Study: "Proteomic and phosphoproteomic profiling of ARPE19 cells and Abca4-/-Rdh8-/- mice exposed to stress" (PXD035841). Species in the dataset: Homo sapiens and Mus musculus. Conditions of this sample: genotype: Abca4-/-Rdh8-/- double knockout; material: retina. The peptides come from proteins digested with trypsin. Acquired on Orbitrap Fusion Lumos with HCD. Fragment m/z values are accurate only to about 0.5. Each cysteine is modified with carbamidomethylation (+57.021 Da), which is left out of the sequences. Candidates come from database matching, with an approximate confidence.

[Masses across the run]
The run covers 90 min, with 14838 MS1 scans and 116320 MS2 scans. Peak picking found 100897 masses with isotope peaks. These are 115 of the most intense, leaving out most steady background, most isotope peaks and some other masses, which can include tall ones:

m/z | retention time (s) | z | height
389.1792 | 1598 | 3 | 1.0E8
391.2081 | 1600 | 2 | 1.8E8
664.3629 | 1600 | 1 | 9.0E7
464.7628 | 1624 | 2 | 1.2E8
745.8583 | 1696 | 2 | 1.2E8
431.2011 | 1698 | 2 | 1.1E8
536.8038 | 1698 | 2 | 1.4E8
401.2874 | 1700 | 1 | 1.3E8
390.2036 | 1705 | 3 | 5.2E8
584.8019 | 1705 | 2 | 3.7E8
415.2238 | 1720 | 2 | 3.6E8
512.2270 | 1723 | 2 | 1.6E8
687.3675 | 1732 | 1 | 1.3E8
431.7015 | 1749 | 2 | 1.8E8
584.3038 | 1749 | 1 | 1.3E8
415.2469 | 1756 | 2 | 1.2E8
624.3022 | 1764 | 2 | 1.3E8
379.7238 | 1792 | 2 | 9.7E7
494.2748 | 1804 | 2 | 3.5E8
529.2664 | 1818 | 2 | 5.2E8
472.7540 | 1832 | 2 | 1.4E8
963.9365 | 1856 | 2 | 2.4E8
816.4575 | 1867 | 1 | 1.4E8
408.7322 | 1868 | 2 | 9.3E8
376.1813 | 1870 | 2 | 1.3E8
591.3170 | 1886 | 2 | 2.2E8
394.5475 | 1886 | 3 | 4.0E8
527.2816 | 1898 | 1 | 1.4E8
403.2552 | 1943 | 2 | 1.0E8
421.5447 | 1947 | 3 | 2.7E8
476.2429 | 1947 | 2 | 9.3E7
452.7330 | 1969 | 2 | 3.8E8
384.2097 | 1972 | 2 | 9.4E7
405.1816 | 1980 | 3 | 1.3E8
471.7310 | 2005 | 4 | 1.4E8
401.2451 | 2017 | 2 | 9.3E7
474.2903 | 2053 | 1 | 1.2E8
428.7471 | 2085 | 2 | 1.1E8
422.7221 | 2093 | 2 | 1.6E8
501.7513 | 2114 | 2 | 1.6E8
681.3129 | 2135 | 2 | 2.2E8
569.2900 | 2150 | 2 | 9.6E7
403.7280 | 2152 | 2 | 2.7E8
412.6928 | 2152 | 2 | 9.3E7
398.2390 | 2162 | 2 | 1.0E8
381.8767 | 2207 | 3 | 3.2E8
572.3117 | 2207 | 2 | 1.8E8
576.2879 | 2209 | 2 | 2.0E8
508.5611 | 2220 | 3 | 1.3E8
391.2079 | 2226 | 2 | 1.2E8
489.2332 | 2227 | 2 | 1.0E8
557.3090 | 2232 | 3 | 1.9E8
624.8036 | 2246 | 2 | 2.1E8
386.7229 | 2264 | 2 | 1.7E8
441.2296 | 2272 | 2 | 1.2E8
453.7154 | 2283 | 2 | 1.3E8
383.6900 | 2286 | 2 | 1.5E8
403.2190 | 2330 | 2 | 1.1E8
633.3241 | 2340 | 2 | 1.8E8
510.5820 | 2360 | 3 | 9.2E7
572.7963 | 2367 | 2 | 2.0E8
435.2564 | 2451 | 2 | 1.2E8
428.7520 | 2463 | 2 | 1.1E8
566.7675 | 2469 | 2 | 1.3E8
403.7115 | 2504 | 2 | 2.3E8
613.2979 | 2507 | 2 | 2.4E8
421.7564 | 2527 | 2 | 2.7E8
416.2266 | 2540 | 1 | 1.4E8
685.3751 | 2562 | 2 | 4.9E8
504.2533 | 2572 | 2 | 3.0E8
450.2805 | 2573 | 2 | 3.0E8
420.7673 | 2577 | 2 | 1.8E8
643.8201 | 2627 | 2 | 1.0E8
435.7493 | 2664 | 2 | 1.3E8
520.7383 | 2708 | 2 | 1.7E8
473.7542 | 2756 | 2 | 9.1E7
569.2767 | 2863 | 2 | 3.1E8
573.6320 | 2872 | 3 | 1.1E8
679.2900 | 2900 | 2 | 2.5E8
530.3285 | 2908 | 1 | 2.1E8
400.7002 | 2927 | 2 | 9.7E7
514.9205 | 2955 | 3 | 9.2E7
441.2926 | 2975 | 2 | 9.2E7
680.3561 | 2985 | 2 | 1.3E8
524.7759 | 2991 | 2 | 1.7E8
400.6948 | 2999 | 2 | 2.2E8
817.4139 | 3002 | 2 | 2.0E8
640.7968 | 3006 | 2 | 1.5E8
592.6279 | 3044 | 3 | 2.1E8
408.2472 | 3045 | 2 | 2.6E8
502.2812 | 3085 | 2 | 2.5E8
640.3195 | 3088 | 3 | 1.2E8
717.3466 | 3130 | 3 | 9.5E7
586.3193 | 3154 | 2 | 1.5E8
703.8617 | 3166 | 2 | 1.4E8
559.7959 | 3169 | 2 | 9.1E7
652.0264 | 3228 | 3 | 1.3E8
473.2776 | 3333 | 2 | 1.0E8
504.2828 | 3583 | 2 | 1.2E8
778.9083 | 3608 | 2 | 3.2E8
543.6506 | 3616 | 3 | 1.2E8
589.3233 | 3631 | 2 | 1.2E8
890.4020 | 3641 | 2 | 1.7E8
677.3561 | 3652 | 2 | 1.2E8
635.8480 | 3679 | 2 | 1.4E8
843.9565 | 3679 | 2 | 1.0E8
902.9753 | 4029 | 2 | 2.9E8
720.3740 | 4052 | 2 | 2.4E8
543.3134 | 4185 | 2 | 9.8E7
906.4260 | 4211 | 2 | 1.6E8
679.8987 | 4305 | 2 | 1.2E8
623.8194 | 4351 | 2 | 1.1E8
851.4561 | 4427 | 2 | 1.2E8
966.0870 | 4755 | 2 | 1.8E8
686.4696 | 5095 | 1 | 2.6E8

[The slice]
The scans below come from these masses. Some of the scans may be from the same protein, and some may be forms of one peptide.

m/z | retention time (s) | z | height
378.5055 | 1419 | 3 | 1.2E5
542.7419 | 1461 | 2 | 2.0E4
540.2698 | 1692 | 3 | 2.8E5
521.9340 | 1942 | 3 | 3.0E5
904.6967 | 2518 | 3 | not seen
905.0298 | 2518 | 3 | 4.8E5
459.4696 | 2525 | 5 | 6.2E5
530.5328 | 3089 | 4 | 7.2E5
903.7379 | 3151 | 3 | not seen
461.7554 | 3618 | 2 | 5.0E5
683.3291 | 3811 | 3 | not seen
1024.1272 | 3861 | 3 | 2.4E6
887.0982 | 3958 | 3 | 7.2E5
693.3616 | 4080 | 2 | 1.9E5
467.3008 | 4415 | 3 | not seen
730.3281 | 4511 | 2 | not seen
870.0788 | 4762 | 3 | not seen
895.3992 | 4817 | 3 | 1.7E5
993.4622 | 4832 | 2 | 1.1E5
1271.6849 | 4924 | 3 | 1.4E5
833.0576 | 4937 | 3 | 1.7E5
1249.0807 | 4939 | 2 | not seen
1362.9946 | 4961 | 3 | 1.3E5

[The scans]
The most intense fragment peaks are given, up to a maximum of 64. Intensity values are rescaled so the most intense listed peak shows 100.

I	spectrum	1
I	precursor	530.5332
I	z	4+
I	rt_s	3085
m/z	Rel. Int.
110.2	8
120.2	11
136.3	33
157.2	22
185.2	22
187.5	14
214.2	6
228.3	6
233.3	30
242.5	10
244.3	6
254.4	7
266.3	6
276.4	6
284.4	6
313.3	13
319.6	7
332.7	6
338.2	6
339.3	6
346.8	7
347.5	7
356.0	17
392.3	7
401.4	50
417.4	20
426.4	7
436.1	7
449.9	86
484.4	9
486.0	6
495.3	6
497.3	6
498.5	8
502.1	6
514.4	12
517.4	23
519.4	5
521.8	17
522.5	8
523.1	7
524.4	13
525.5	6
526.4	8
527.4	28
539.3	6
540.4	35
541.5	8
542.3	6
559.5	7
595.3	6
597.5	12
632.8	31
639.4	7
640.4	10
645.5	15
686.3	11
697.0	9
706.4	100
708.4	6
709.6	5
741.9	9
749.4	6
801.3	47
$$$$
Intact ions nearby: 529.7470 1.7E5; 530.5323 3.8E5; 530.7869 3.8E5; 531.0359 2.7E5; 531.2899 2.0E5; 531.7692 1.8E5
Assigned peaks: imm(H) 110.2 | imm(F) 120.2 | a2 or b3(2+) 157.2 | b2 185.2 | y2-H2O 266.3 | y2 284.4 | b3 313.3 | b4 426.4 | y4 484.4 | prec-H2O(4+) 526.4 | y11(2+) 597.5 | y12(2+) 632.8 | y13(2+) 706.4 | b7 708.4 | y14(2+) 741.9
Possible sequences:
  AIQINPAFADAHSN[Deamidated]LASIHK - 0.75
Source protein: UDP-N-acetylglucosamine--peptide N-acetylglucosaminyltransferase 110 kDa subunit (Ogt, Q8CGY8), if the peptide is right

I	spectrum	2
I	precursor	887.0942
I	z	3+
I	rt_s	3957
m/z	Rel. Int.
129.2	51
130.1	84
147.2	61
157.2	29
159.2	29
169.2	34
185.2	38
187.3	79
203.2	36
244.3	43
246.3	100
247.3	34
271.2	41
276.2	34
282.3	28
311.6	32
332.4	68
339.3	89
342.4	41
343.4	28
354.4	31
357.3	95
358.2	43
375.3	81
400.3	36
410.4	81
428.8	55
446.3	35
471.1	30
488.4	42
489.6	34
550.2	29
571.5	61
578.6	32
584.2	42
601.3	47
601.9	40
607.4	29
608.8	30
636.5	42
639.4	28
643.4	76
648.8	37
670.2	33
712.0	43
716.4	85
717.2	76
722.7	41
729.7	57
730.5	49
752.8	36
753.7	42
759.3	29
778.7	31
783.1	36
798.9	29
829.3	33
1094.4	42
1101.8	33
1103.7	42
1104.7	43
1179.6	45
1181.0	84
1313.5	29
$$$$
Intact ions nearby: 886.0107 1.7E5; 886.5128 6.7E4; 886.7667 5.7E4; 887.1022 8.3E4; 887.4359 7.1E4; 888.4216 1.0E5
Assigned peaks: y1-H2O 129.2 | y1 147.2 | a2 159.2 | b2 187.3 | y2 246.3 | b3-H2O 282.3 | b4 357.3 | y3 375.3 | y4 488.4 | b10(2+) 550.2 | b6 571.5 | y5 601.3 | y6 716.4 | b14(2+) 778.7 | y9 1104.7 | y20(2+) 1181.0 | b12 1313.5
Possible sequences:
  EGLGVN[Deamidated]EVHYVDNQDCIDLIEVK - 0.45
  EGLGVNEVHYVDNQDCIDLIEVK via the M+1 peak - 0.35
The 1 Da shift has two readings: isotope or deamidation.
Source protein: Unconventional myosin-VI (Myo6, Q64331)

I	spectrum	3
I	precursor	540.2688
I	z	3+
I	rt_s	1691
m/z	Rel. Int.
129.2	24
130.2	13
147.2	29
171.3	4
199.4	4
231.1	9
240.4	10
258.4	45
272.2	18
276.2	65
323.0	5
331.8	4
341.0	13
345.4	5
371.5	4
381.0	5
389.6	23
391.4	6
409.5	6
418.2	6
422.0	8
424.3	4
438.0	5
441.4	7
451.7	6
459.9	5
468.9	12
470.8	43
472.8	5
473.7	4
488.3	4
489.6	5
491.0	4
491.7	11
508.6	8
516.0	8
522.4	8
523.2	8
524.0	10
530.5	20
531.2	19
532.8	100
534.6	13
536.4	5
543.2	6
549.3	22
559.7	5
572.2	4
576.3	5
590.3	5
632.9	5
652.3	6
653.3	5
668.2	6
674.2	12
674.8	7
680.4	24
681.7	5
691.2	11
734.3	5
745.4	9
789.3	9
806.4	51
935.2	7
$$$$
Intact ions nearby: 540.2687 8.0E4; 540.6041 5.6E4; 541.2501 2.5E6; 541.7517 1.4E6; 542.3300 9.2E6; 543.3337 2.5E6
Assigned peaks: a1 129.2 | y2 272.2 | b4(2+) 276.2 | b5(2+) 341.0 | b6(2+) 389.6 | y8(2+) or b3 422.0 | b7(2+) 438.0 | b9(2+) 531.2 | y6 or b12(2+) 674.2 | b5 680.4 | y7 745.4
Possible sequences:
  RKHEEPPADSAEPR - 0.99
Source protein: Tubby-related protein 1 (Tulp1, Q9Z273)

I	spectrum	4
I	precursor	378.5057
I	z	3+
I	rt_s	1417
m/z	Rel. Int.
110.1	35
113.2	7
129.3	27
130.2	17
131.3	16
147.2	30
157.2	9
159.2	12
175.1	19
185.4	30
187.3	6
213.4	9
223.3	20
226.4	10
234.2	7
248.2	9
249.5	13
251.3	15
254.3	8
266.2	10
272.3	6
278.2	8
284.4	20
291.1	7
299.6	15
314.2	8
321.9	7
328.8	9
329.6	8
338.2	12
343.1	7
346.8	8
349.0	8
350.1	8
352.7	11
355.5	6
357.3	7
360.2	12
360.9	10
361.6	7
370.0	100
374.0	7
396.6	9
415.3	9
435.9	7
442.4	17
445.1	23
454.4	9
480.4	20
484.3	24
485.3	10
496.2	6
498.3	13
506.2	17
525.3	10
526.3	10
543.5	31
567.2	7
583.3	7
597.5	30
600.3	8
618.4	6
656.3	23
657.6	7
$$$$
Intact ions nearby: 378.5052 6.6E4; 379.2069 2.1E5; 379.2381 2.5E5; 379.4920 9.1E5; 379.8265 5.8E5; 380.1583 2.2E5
Assigned peaks: imm(H) 110.1 | a2 147.2 | y1-H2O or b2-H2O 157.2 | y1 or b2 175.1 | y5(2+) or b6(2+) 284.4 | b4 343.1 | y6(2+) 352.7 | y7(2+) 396.6 | y8(2+) 445.1
Possible sequences:
  SSAPSHSMSSR - 0.99
Source protein: Disks large-associated protein 4 (Dlgap4, B1AZP2)

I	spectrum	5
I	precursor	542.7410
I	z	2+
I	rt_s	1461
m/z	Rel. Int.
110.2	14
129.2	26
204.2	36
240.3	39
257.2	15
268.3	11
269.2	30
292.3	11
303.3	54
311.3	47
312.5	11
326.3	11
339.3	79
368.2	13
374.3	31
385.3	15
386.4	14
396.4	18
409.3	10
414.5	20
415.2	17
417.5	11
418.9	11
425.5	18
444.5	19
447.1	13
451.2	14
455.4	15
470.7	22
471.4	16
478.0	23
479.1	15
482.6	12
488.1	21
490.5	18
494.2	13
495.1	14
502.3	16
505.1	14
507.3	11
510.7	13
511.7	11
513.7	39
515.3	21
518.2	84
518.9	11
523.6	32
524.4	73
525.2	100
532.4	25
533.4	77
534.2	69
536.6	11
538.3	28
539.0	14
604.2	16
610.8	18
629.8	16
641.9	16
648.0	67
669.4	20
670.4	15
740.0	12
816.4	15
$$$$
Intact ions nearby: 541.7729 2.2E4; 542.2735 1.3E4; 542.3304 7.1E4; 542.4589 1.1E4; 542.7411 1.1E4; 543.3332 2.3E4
Assigned peaks: imm(H) 110.2 | b2 269.2 | y2 303.3 | y3 417.5 | y4 532.4 | prec-H2O(2+) 533.4 | y5 669.4 | y6 816.4
Possible sequences:
  MHFHDNQR - 0.95
Source protein: Anoctamin-2 (Ano2, Q8CFW1)

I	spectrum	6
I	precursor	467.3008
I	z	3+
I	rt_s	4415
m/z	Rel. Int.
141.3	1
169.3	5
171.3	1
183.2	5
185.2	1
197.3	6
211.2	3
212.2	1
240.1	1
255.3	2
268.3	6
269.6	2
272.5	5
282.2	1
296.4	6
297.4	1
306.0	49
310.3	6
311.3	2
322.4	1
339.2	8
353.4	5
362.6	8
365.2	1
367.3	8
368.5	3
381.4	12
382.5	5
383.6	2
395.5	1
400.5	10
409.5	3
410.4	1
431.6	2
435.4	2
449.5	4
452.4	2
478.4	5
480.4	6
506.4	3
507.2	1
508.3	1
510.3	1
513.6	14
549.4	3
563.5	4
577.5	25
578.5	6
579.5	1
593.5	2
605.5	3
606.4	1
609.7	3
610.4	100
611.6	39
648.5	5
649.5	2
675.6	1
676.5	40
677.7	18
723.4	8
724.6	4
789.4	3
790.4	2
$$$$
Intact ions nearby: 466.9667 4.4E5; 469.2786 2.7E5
Assigned peaks: b2 169.3 | y2-NH3 255.3 | b3 268.3 | y2 272.5 | y5(2+) 306.0 | y6(2+) 362.6 | b4 381.4 | y3 400.5 | b5 478.4 | y4 513.6 | b6 577.5 | b6 isotope 578.5 | y5 610.4 | y5 isotope 611.6 | b7 676.5 | b7 isotope 677.7 | y6 723.4 | y6 isotope 724.6
Possible sequences:
  APVLPVVLPLQPR via the M+1 peak - 0.90
  IPVPGIVLTVHVR - 0.05
Another sequence also explains some of the peaks.
Source protein: Rod outer segment membrane protein 1 (Rom1, P32958)

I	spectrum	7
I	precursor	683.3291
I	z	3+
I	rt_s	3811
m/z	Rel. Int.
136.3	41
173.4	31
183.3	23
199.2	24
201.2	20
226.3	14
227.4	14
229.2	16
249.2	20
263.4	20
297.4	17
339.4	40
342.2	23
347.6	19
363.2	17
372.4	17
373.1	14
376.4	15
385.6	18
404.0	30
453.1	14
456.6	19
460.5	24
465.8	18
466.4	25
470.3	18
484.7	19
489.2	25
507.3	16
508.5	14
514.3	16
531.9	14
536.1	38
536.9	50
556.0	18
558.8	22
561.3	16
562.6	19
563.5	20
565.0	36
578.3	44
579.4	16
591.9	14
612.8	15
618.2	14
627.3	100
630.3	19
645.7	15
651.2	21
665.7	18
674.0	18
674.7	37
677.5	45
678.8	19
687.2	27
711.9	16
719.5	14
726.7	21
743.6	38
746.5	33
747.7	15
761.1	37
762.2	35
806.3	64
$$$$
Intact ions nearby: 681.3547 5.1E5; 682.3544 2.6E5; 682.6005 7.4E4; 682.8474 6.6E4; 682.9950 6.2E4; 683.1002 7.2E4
Assigned peaks: b8(2+) 339.4 | b9(2+) 404.0 | b10(2+) 460.5 | b11(2+) 489.2 | y4 562.6 | y10(2+) 565.0 | b7 578.3 | b7 isotope 579.4 | b15(2+) 687.2 | b16(2+) 743.6 | y6 746.5 | y6 isotope 747.7
Possible sequences:
  HGGGPGDVELGPLDALEEER via the M+1 peak - 0.25
Source protein: Anoctamin-2 (Ano2, Q8CFW1), if the peptide is right

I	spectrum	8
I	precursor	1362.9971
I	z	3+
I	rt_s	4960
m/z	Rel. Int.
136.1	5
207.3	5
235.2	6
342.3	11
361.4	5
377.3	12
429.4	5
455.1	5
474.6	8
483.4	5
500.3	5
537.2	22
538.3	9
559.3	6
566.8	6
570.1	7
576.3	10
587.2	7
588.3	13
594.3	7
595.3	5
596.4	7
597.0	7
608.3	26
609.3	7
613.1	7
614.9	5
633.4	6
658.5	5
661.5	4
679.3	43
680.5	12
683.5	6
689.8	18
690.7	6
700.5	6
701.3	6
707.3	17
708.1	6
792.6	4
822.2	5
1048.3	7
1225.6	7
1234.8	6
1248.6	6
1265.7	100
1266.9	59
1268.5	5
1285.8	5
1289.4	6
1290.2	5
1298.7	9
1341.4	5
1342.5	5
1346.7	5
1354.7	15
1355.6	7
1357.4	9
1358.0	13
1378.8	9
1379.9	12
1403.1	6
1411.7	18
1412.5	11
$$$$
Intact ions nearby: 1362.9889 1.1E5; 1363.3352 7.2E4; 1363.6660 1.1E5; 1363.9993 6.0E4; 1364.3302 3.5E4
Assigned peaks: imm(Y) 136.1 | b2 235.2 | y3 377.3 | y4 537.2 | y4 isotope 538.3 | b6-H2O 576.3 | b6 594.3 | y5 608.3 | y5 isotope 609.3 | y11(2+) 633.4 | y6 679.3 | y12(2+) 689.8 | b7 707.3 | b7 isotope 708.1 | b8 822.2 | y11 1265.7 | b25(2+) 1354.7 | y12 1378.8
Possible sequences:
  AYSGSQIDILIDQGKDDEFLSNGQLLPDNFIAACTEK via the M+1 peak - 0.55
  AYSGSQIDILIDQGKDDEFLSN[Deamidated]GQLLPDNFIAACTEK - 0.30
Source protein: S-formylglutathione hydrolase (Esd, Q9R0P3)

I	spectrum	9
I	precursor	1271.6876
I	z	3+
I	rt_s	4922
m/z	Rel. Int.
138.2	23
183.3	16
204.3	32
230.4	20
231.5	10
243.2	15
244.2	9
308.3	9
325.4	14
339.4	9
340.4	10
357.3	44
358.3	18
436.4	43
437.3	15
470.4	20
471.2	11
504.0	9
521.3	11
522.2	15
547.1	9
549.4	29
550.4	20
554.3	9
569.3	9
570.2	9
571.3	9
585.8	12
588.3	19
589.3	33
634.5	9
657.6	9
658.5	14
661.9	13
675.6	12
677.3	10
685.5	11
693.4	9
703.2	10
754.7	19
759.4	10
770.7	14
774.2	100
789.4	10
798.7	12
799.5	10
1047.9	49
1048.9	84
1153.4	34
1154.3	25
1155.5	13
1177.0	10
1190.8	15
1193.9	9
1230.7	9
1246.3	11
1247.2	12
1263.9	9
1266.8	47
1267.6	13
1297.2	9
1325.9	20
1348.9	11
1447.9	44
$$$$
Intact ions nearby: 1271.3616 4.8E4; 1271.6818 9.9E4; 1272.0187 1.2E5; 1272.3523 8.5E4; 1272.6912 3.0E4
Assigned peaks: y2-NH3 243.2 | y3 357.3 | y4 470.4 | b5 522.2 | y5 569.3 | b7 693.4 | y14(2+) 774.2 | b8-NH3 789.4 | y19(2+) 1047.9 | y21(2+) 1153.4 | y11 1193.9
Possible sequences:
  LSSSFGNLDPFGTGQPLPPLQIPQQSAQ[Deamidated]HSIVLPLK - 0.35
  LSSSFGNLDPFGTGQPLPPLQIPQ[Deamidated]QSAQHSIVLPLK - 0.10
  LSSSFGNLDPFGTGQPLPPLQIPQQ[Deamidated]SAQHSIVLPLK - 0.10
  LSSSFGNLDPFGTGQPLPPLQIPQQSAQHSIVLPLK via the M+1 peak - 0.05
Source protein: Protein transport protein Sec31A (Sec31a, Q3UPL0), if the peptide is right

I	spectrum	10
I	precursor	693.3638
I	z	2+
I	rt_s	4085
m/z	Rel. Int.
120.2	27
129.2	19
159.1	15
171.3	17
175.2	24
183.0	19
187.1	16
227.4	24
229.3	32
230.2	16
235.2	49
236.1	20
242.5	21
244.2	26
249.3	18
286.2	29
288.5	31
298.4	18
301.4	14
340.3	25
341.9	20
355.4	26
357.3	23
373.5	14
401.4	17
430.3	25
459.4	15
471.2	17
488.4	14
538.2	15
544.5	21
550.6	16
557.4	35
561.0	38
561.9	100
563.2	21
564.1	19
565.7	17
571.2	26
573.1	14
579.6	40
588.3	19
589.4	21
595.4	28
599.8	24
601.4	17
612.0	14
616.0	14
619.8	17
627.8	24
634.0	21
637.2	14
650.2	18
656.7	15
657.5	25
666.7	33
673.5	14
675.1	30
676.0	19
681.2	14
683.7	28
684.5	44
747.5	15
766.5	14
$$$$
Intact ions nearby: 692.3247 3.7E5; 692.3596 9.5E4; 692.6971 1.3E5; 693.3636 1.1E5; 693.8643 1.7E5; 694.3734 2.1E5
Assigned peaks: imm(F) 120.2 | y1 175.2 | b2 229.3 | b3 286.2 | y2 288.5 | b4-H2O 355.4 | b4 373.5 | y3 401.4 | y11(2+) 579.6 | b6-H2O 589.4 | y5 595.4 | y12(2+) 637.2 | y6 666.7 | prec-H2O(2+) 684.5
Possible sequences:
  [Acetyl]-ADGSFSLAGHLLR - 0.99
Source protein: Retinal homeobox protein Rx (Rax, O35602)

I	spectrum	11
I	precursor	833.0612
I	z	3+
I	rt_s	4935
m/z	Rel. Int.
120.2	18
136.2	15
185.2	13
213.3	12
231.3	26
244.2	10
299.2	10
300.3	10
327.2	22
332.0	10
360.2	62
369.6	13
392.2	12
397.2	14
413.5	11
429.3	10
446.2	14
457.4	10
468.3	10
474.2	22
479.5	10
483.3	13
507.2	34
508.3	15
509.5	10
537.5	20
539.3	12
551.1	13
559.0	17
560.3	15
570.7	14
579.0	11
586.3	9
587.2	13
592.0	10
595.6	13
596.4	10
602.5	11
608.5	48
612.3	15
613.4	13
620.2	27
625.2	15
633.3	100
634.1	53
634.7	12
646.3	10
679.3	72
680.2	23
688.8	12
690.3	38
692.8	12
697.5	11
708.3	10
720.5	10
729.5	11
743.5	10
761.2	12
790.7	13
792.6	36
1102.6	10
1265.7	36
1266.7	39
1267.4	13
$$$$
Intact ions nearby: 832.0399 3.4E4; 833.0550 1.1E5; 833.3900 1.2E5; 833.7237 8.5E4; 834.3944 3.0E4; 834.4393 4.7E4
Assigned peaks: imm(F) 120.2 | b2 231.3 | b3 360.2 | b4 507.2 | b4 isotope 508.3 | y4 537.5 | y5 608.5 | b5 620.2 | y11(2+) 633.3 | y6 679.3 | y6 isotope 680.2 | y12(2+) 690.3 | y7 792.6 | b10-NH3 or b20-H2O(2+) 1102.6 | y11 1265.7
Possible sequences:
  DDEFLSNGQLLPDNFIAACTEK - 0.90
Source protein: S-formylglutathione hydrolase (Esd, Q9R0P3)

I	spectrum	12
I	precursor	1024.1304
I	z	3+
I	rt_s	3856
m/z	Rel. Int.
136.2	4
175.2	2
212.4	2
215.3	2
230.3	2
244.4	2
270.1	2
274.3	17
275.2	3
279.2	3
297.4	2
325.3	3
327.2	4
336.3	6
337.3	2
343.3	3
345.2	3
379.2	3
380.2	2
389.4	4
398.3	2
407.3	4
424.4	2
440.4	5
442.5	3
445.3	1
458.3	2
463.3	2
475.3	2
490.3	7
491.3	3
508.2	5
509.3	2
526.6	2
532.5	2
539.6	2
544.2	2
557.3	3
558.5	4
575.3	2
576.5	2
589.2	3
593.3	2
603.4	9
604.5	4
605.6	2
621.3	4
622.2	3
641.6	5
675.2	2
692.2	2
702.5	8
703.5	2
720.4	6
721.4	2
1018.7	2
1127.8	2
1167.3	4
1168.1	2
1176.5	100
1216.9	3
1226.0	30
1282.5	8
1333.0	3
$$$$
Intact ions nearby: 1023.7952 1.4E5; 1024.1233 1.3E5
Assigned peaks: y1 175.2 | y2 274.3 | b2 279.2 | b3 336.3 | y3 389.4 | b4 407.3 | b5-H2O 490.3 | b5-H2O isotope 491.3 | b5 508.2 | b5 isotope 509.3 | b6-H2O 603.4 | b6-H2O isotope 604.5 | b6 621.3 | b7-H2O 702.5 | b7-H2O isotope 703.5 | b7 720.4 | b7 isotope 721.4 | y19(2+) 1127.8 | y20(2+) 1176.5 | y21(2+) 1226.0
Possible sequences:
  YDGATIVPGDQGADYQHFIQ[Deamidated]QCTDDVR - 0.40
  YDGATIVPGDQGADYQHFIQQ[Deamidated]CTDDVR - 0.35
  YDGATIVPGDQGADYQ[Deamidated]HFIQQCTDDVR - 0.05
The fragments leave the site open.
Source protein: Coactosin-like protein (Cotl1, Q9CQI6), if the peptide is right

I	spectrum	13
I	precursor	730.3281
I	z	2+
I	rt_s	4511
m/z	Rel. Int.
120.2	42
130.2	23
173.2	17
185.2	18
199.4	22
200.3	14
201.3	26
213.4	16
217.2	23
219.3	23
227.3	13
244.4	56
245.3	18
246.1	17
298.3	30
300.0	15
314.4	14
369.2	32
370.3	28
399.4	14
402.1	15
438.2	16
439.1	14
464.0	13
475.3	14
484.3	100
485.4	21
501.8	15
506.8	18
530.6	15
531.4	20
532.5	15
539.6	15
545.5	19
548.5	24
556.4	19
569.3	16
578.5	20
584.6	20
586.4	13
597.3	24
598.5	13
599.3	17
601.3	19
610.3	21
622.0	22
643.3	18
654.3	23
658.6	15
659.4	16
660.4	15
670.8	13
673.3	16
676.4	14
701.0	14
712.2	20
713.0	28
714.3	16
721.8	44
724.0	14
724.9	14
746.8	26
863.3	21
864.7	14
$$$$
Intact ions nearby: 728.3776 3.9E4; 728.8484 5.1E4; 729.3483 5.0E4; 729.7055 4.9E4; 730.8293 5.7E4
Assigned peaks: imm(F) 120.2 | y1-NH3 130.2 | y2 244.4 | b2 298.3 | b3 369.2 | b4 484.3 | b4 isotope 485.4 | y5 531.4 | a5 569.3 | b5 597.3 | b6 654.3 | y6 659.4 | prec-H2O(2+) 721.8 | y8 863.3
Possible sequences:
  [Gln->pyro-Glu]-QWADIGFQGDDPK - 0.98
Source protein: ELMO domain-containing protein 2 (Elmod2, Q8BGF6)

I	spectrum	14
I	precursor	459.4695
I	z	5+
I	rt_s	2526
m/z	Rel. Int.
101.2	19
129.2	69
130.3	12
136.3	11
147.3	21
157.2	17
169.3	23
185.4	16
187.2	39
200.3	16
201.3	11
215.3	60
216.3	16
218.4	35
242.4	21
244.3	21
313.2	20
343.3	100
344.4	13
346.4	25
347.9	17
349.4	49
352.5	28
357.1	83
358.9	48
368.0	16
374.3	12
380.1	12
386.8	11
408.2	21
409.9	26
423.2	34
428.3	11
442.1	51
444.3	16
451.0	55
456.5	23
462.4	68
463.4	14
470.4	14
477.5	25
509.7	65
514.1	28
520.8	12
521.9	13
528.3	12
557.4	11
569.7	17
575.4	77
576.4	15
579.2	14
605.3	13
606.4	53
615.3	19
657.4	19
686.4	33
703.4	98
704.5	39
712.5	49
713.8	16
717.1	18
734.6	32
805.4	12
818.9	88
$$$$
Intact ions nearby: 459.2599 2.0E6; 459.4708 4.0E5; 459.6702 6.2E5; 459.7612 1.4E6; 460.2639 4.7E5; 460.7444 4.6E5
Assigned peaks: b8(2+) 451.0 | y9(2+) 477.5 | y10(2+) 520.8 | y4 528.3 | b11(2+) 579.2 | y12(2+) 605.3 | y5 615.3 | y6 712.5
Possible sequences:
  LKPPTLIHGQAPSAGLPSQKPR - 0.99
Source protein: Ran-binding protein 3 (Ranbp3, Q9CT10)

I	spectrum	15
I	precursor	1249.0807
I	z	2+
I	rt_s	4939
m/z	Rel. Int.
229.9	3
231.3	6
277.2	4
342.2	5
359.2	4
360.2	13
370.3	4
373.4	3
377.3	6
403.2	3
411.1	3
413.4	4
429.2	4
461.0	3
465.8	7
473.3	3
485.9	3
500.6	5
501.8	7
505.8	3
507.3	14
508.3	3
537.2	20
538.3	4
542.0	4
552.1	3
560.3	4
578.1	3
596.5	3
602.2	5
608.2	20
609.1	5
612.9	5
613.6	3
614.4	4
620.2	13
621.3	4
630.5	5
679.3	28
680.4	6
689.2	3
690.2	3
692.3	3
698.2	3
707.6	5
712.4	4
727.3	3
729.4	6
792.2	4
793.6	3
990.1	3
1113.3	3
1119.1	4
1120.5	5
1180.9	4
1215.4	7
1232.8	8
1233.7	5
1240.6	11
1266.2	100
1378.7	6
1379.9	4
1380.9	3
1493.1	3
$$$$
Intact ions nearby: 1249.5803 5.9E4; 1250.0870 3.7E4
The same neutral mass as scan 11, at another charge and at about the same time. Recurring here: scan 11's b2, b3, b4, b5, y4 and y5.
Assigned peaks: b2 231.3 | b3-H2O 342.2 | y3-H2O 359.2 | b3 360.2 | y3 377.3 | b4 507.3 | b4 isotope 508.3 | y4 537.2 | y4 isotope 538.3 | b5-H2O 602.2 | y5 608.2 | y5 isotope 609.1 | b5 620.2 | b5 isotope 621.3 | y6 or a6 679.3 | b6-H2O 689.2 | b11 1232.8 | b11 isotope 1233.7 | y12 1378.7
Possible sequences:
  DDEFLSNGQLLPDNFIAACTEK - 0.99
Source protein: S-formylglutathione hydrolase (Esd, Q9R0P3)

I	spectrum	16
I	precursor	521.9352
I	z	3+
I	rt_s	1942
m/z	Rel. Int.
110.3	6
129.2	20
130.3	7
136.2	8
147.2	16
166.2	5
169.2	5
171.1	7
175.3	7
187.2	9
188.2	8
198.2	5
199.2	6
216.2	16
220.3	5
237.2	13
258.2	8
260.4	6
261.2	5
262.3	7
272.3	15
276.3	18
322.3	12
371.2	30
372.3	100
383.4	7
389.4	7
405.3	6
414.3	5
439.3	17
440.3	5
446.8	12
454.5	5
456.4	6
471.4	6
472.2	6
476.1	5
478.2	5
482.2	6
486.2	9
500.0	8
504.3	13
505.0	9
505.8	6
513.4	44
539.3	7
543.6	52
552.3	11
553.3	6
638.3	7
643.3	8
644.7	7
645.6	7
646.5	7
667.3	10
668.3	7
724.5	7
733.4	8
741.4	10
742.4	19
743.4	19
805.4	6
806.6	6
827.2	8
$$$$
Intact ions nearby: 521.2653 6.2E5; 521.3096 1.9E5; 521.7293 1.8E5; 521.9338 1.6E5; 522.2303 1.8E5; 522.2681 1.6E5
Assigned peaks: no ion series assigned
Possible sequences: unidentified

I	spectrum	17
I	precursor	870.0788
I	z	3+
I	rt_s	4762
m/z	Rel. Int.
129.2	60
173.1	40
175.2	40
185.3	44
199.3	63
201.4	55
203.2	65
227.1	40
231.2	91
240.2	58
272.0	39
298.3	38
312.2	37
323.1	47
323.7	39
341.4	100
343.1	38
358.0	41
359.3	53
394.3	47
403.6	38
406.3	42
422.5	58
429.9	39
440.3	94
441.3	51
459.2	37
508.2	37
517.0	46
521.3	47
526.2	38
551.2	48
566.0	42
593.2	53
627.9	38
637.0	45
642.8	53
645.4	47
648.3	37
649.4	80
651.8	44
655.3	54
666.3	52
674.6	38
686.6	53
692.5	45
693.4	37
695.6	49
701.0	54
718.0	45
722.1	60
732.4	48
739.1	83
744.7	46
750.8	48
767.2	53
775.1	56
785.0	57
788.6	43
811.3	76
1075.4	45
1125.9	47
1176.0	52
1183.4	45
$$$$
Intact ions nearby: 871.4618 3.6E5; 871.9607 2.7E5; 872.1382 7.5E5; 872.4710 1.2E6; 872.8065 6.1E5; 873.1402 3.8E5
Assigned peaks: no ion series assigned
Possible sequences: no reliable match

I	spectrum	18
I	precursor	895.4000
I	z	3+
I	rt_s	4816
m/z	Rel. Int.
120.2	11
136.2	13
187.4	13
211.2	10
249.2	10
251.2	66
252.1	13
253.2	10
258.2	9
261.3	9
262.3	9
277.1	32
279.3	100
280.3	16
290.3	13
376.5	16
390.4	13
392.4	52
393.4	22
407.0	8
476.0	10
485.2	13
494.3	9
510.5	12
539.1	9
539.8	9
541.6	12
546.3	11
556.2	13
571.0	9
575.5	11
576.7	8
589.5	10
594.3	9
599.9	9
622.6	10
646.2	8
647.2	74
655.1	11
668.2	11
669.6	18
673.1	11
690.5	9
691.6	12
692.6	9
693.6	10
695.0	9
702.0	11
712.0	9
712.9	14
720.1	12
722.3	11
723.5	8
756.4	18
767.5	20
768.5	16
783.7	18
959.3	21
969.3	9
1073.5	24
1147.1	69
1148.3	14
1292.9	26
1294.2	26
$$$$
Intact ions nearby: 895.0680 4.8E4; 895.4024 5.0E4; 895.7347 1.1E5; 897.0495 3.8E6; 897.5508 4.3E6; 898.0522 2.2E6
Assigned peaks: imm(F) 120.2 | imm(Y) 136.2 | a2 251.2 | b2-H2O 261.3 | b2 279.3 | y2 290.3 | b3 392.4 | y11(2+) 647.2 | y17(3+) 673.1 | b6 767.5 | y6 783.7 | y16(2+) 959.3 | y11 1292.9
Possible sequences:
  DYIFEVMDCSMPLIGEHQVEDR via the M+1 peak - 0.35
Source protein: Synapsin-2 (Syn2, Q64332), if the peptide is right

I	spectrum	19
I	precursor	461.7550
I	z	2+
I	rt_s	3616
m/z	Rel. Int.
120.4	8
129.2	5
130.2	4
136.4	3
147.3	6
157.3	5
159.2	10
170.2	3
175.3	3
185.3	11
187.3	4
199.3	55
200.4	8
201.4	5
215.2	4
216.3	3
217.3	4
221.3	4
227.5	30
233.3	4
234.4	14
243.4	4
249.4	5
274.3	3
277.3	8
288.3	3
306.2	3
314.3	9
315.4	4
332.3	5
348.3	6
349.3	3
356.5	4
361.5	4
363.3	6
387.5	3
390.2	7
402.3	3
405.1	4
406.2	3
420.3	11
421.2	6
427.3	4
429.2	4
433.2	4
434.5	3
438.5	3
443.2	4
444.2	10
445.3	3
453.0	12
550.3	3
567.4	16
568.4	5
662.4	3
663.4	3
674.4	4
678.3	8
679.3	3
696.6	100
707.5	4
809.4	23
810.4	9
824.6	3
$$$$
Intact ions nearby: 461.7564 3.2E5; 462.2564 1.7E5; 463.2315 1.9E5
Assigned peaks: imm(F) 120.4 | y1 147.3 | imm(W) 159.2 | a2 199.3 | b2 227.5 | y2 234.4 | b3 356.5 | y3 420.3 | prec-H2O(2+) 453.0 | y4 567.4 | y4 isotope 568.4 | y5 696.6 | y6 809.4 | y6 isotope 810.4
Possible sequences:
  ILEFWSK - 0.95
Source protein: Isoleucine--tRNA ligase, cytoplasmic (Iars1, Q8BU30)

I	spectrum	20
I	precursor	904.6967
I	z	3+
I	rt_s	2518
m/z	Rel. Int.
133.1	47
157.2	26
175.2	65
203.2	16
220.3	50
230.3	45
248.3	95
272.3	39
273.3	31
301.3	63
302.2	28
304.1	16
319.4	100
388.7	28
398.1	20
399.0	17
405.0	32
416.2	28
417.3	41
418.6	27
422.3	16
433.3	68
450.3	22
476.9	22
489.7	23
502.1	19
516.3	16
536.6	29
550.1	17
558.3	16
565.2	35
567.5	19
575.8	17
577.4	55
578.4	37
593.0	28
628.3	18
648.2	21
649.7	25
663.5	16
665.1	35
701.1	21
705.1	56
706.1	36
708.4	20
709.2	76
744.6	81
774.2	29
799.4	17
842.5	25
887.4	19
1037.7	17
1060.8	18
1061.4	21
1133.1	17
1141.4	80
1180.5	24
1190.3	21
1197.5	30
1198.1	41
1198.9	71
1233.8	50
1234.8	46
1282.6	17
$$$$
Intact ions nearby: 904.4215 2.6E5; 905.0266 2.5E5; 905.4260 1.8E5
Assigned peaks: a1 133.1 | y1-H2O 157.2 | y1 175.2 | a2 220.3 | b2 248.3 | y2 304.1 | b3 319.4 | b4-NH3 416.2 | y3 417.3 | b4 433.3 | y4 577.4 | b11(2+) 649.7 | y10(2+) 665.1 | y5 705.1 | y11(2+) 708.4 | y6 842.5 | y17(2+) 1060.8 | y9 or y19(2+) 1197.5
Possible sequences:
  CSANCCEDTQASMQQVHQCIER - 0.99
Source protein: Protein FAM136A (Fam136a, Q9CR98)

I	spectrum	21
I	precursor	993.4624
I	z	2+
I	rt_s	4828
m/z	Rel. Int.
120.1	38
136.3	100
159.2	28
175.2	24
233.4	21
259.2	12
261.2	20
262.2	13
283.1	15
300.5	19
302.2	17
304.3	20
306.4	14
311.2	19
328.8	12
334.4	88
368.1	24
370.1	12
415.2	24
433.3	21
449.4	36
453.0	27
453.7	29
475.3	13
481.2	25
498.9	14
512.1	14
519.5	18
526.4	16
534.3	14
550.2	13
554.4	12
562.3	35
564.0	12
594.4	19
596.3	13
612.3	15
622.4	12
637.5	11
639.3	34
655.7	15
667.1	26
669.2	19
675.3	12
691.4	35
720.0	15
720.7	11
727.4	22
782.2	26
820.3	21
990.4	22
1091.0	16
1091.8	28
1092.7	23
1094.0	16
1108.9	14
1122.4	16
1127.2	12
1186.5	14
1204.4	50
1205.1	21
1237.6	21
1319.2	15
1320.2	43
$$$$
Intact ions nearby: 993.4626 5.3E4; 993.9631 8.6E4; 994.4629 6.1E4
Assigned peaks: imm(F) 120.1 | imm(Y) 136.3 | imm(W) 159.2 | y1 175.2 | y2 304.3 | a3 306.4 | b3 334.4 | y3-H2O 415.2 | y3 433.3 | b4 481.2 | y4 562.3 | a5 639.3 | y5 691.4 | b6 782.2 | y6 820.3 | y8 990.4 | y9 1091.8 | y9 isotope 1092.7 | y10 1204.4
Possible sequences:
  LGYFWDLTGIEEEEER - 0.99
Source protein: Anoctamin-2 (Ano2, Q8CFW1)

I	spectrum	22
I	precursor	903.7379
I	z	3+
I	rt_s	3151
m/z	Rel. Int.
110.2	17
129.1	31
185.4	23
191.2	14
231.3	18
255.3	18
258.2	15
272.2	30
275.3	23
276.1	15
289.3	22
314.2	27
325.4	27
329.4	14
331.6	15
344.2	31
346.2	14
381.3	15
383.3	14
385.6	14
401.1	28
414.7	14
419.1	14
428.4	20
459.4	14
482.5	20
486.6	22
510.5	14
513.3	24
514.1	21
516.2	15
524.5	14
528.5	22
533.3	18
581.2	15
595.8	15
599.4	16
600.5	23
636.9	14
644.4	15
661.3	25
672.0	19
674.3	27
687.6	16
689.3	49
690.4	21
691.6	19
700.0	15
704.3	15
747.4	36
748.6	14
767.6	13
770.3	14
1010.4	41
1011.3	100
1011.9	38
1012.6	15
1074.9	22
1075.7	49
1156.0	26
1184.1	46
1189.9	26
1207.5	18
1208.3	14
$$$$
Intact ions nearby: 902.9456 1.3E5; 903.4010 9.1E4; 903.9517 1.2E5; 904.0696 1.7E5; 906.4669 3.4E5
Assigned peaks: imm(H) 110.2 | y2 272.2 | b3 344.2 | b4 401.1 | y4 513.3 | a5 533.3 | a7 661.3 | y20(3+) 674.3 | y14(2+) 687.6 | b7 689.3 | b7 isotope 690.4 | y15(2+) 767.6 | y20(2+) 1010.4 | y22(2+) 1074.9
Possible sequences:
  DDIGCGAPACSACGGAHAGPALELQPR via the M+1 peak - 0.70
Source protein: Exosome complex exonuclease RRP44 (Dis3, Q9CSH3), if the peptide is right

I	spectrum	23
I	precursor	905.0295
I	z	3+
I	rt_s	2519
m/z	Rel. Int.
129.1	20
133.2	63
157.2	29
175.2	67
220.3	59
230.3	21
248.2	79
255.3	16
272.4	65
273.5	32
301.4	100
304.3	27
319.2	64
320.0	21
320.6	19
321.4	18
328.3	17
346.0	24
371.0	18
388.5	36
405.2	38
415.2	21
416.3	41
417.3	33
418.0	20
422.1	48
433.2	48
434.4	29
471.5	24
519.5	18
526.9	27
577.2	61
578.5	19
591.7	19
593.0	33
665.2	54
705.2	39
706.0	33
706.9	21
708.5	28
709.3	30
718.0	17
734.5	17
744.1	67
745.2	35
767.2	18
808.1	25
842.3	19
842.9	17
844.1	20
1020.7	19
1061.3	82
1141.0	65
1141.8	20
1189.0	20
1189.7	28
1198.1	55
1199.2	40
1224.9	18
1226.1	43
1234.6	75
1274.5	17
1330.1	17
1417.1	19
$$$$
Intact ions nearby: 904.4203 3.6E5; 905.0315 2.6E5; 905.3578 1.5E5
Assigned peaks: a1 133.2 | y1-H2O 157.2 | y1 175.2 | b2 248.2 | y2 304.3 | b3 319.2 | b4-H2O 415.2 | b4 433.2 | y7(2+) 471.5 | y4 577.2 | b5 593.0 | y5 705.2 | y11(2+) 708.5 | y12(2+) 744.1 | y13(2+) 808.1 | y6 842.3
Possible sequences:
  CSANCCEDTQASMQQVHQCIER via the M+1 peak - 0.35
  CSANCCEDTQASMQQ[Deamidated]VHQCIER - 0.20
  CSANCCEDTQASMQ[Deamidated]QVHQCIER - 0.20
  CSANCCEDTQ[Deamidated]ASMQQVHQCIER - 0.10
Source protein: Protein FAM136A (Fam136a, Q9CR98)

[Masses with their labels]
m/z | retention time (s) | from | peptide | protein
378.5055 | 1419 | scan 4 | SSAPSHSMSSR | Dlgap4
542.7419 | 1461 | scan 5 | MHFHDNQR | Ano2
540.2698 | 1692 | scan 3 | RKHEEPPADSAEPR | Tulp1
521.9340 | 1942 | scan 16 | no label | -
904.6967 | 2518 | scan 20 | CSANCCEDTQASMQQVHQCIER | Fam136a
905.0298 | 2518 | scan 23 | CSANCCEDTQASMQQVHQCIER via the M+1 peak (modification uncertain) | Fam136a
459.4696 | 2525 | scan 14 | LKPPTLIHGQAPSAGLPSQKPR | Ranbp3
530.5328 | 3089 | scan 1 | AIQINPAFADAHSN[Deamidated]LASIHK (uncertain) | Ogt, if the peptide is right
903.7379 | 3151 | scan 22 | DDIGCGAPACSACGGAHAGPALELQPR via the M+1 peak (uncertain) | Dis3, if the peptide is right
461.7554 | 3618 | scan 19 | ILEFWSK | Iars1
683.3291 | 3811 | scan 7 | HGGGPGDVELGPLDALEEER via the M+1 peak (only a guess) | Ano2, if the peptide is right
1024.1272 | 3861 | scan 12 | YDGATIVPGDQGADYQHFIQ[Deamidated]QCTDDVR (only a guess) | Cotl1, if the peptide is right
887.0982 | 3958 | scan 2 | EGLGVN[Deamidated]EVHYVDNQDCIDLIEVK (uncertain) | Myo6
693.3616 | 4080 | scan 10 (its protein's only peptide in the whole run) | [Acetyl]-ADGSFSLAGHLLR | Rax (rests on one peptide)
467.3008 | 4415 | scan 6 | APVLPVVLPLQPR via the M+1 peak | Rom1
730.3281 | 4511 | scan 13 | [Gln->pyro-Glu]-QWADIGFQGDDPK | Elmod2
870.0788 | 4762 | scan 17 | no label | -
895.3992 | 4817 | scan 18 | DYIFEVMDCSMPLIGEHQVEDR via the M+1 peak (only a guess) | Syn2, if the peptide is right
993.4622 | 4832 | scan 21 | LGYFWDLTGIEEEEER | Ano2
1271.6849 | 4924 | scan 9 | LSSSFGNLDPFGTGQPLPPLQIPQQSAQ[Deamidated]HSIVLPLK (only a guess) | Sec31a, if the peptide is right
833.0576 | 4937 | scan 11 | DDEFLSNGQLLPDNFIAACTEK | Esd
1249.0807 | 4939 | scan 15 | DDEFLSNGQLLPDNFIAACTEK | Esd
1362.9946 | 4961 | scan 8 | AYSGSQIDILIDQGKDDEFLSNGQLLPDNFIAACTEK via the M+1 peak (modification uncertain) | Esd

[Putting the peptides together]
- Scans 5 and 21: 2 peptides of Anoctamin-2 (Ano2, Q8CFW1). These scans cover residues 90-97 and 465-480 of its 1002 residues. Scan 7 may belong here too.
- Scans 8, 11 and 15: 2 peptides of S-formylglutathione hydrolase (Esd, Q9R0P3). These scans cover residues 210-246 of its 282 residues.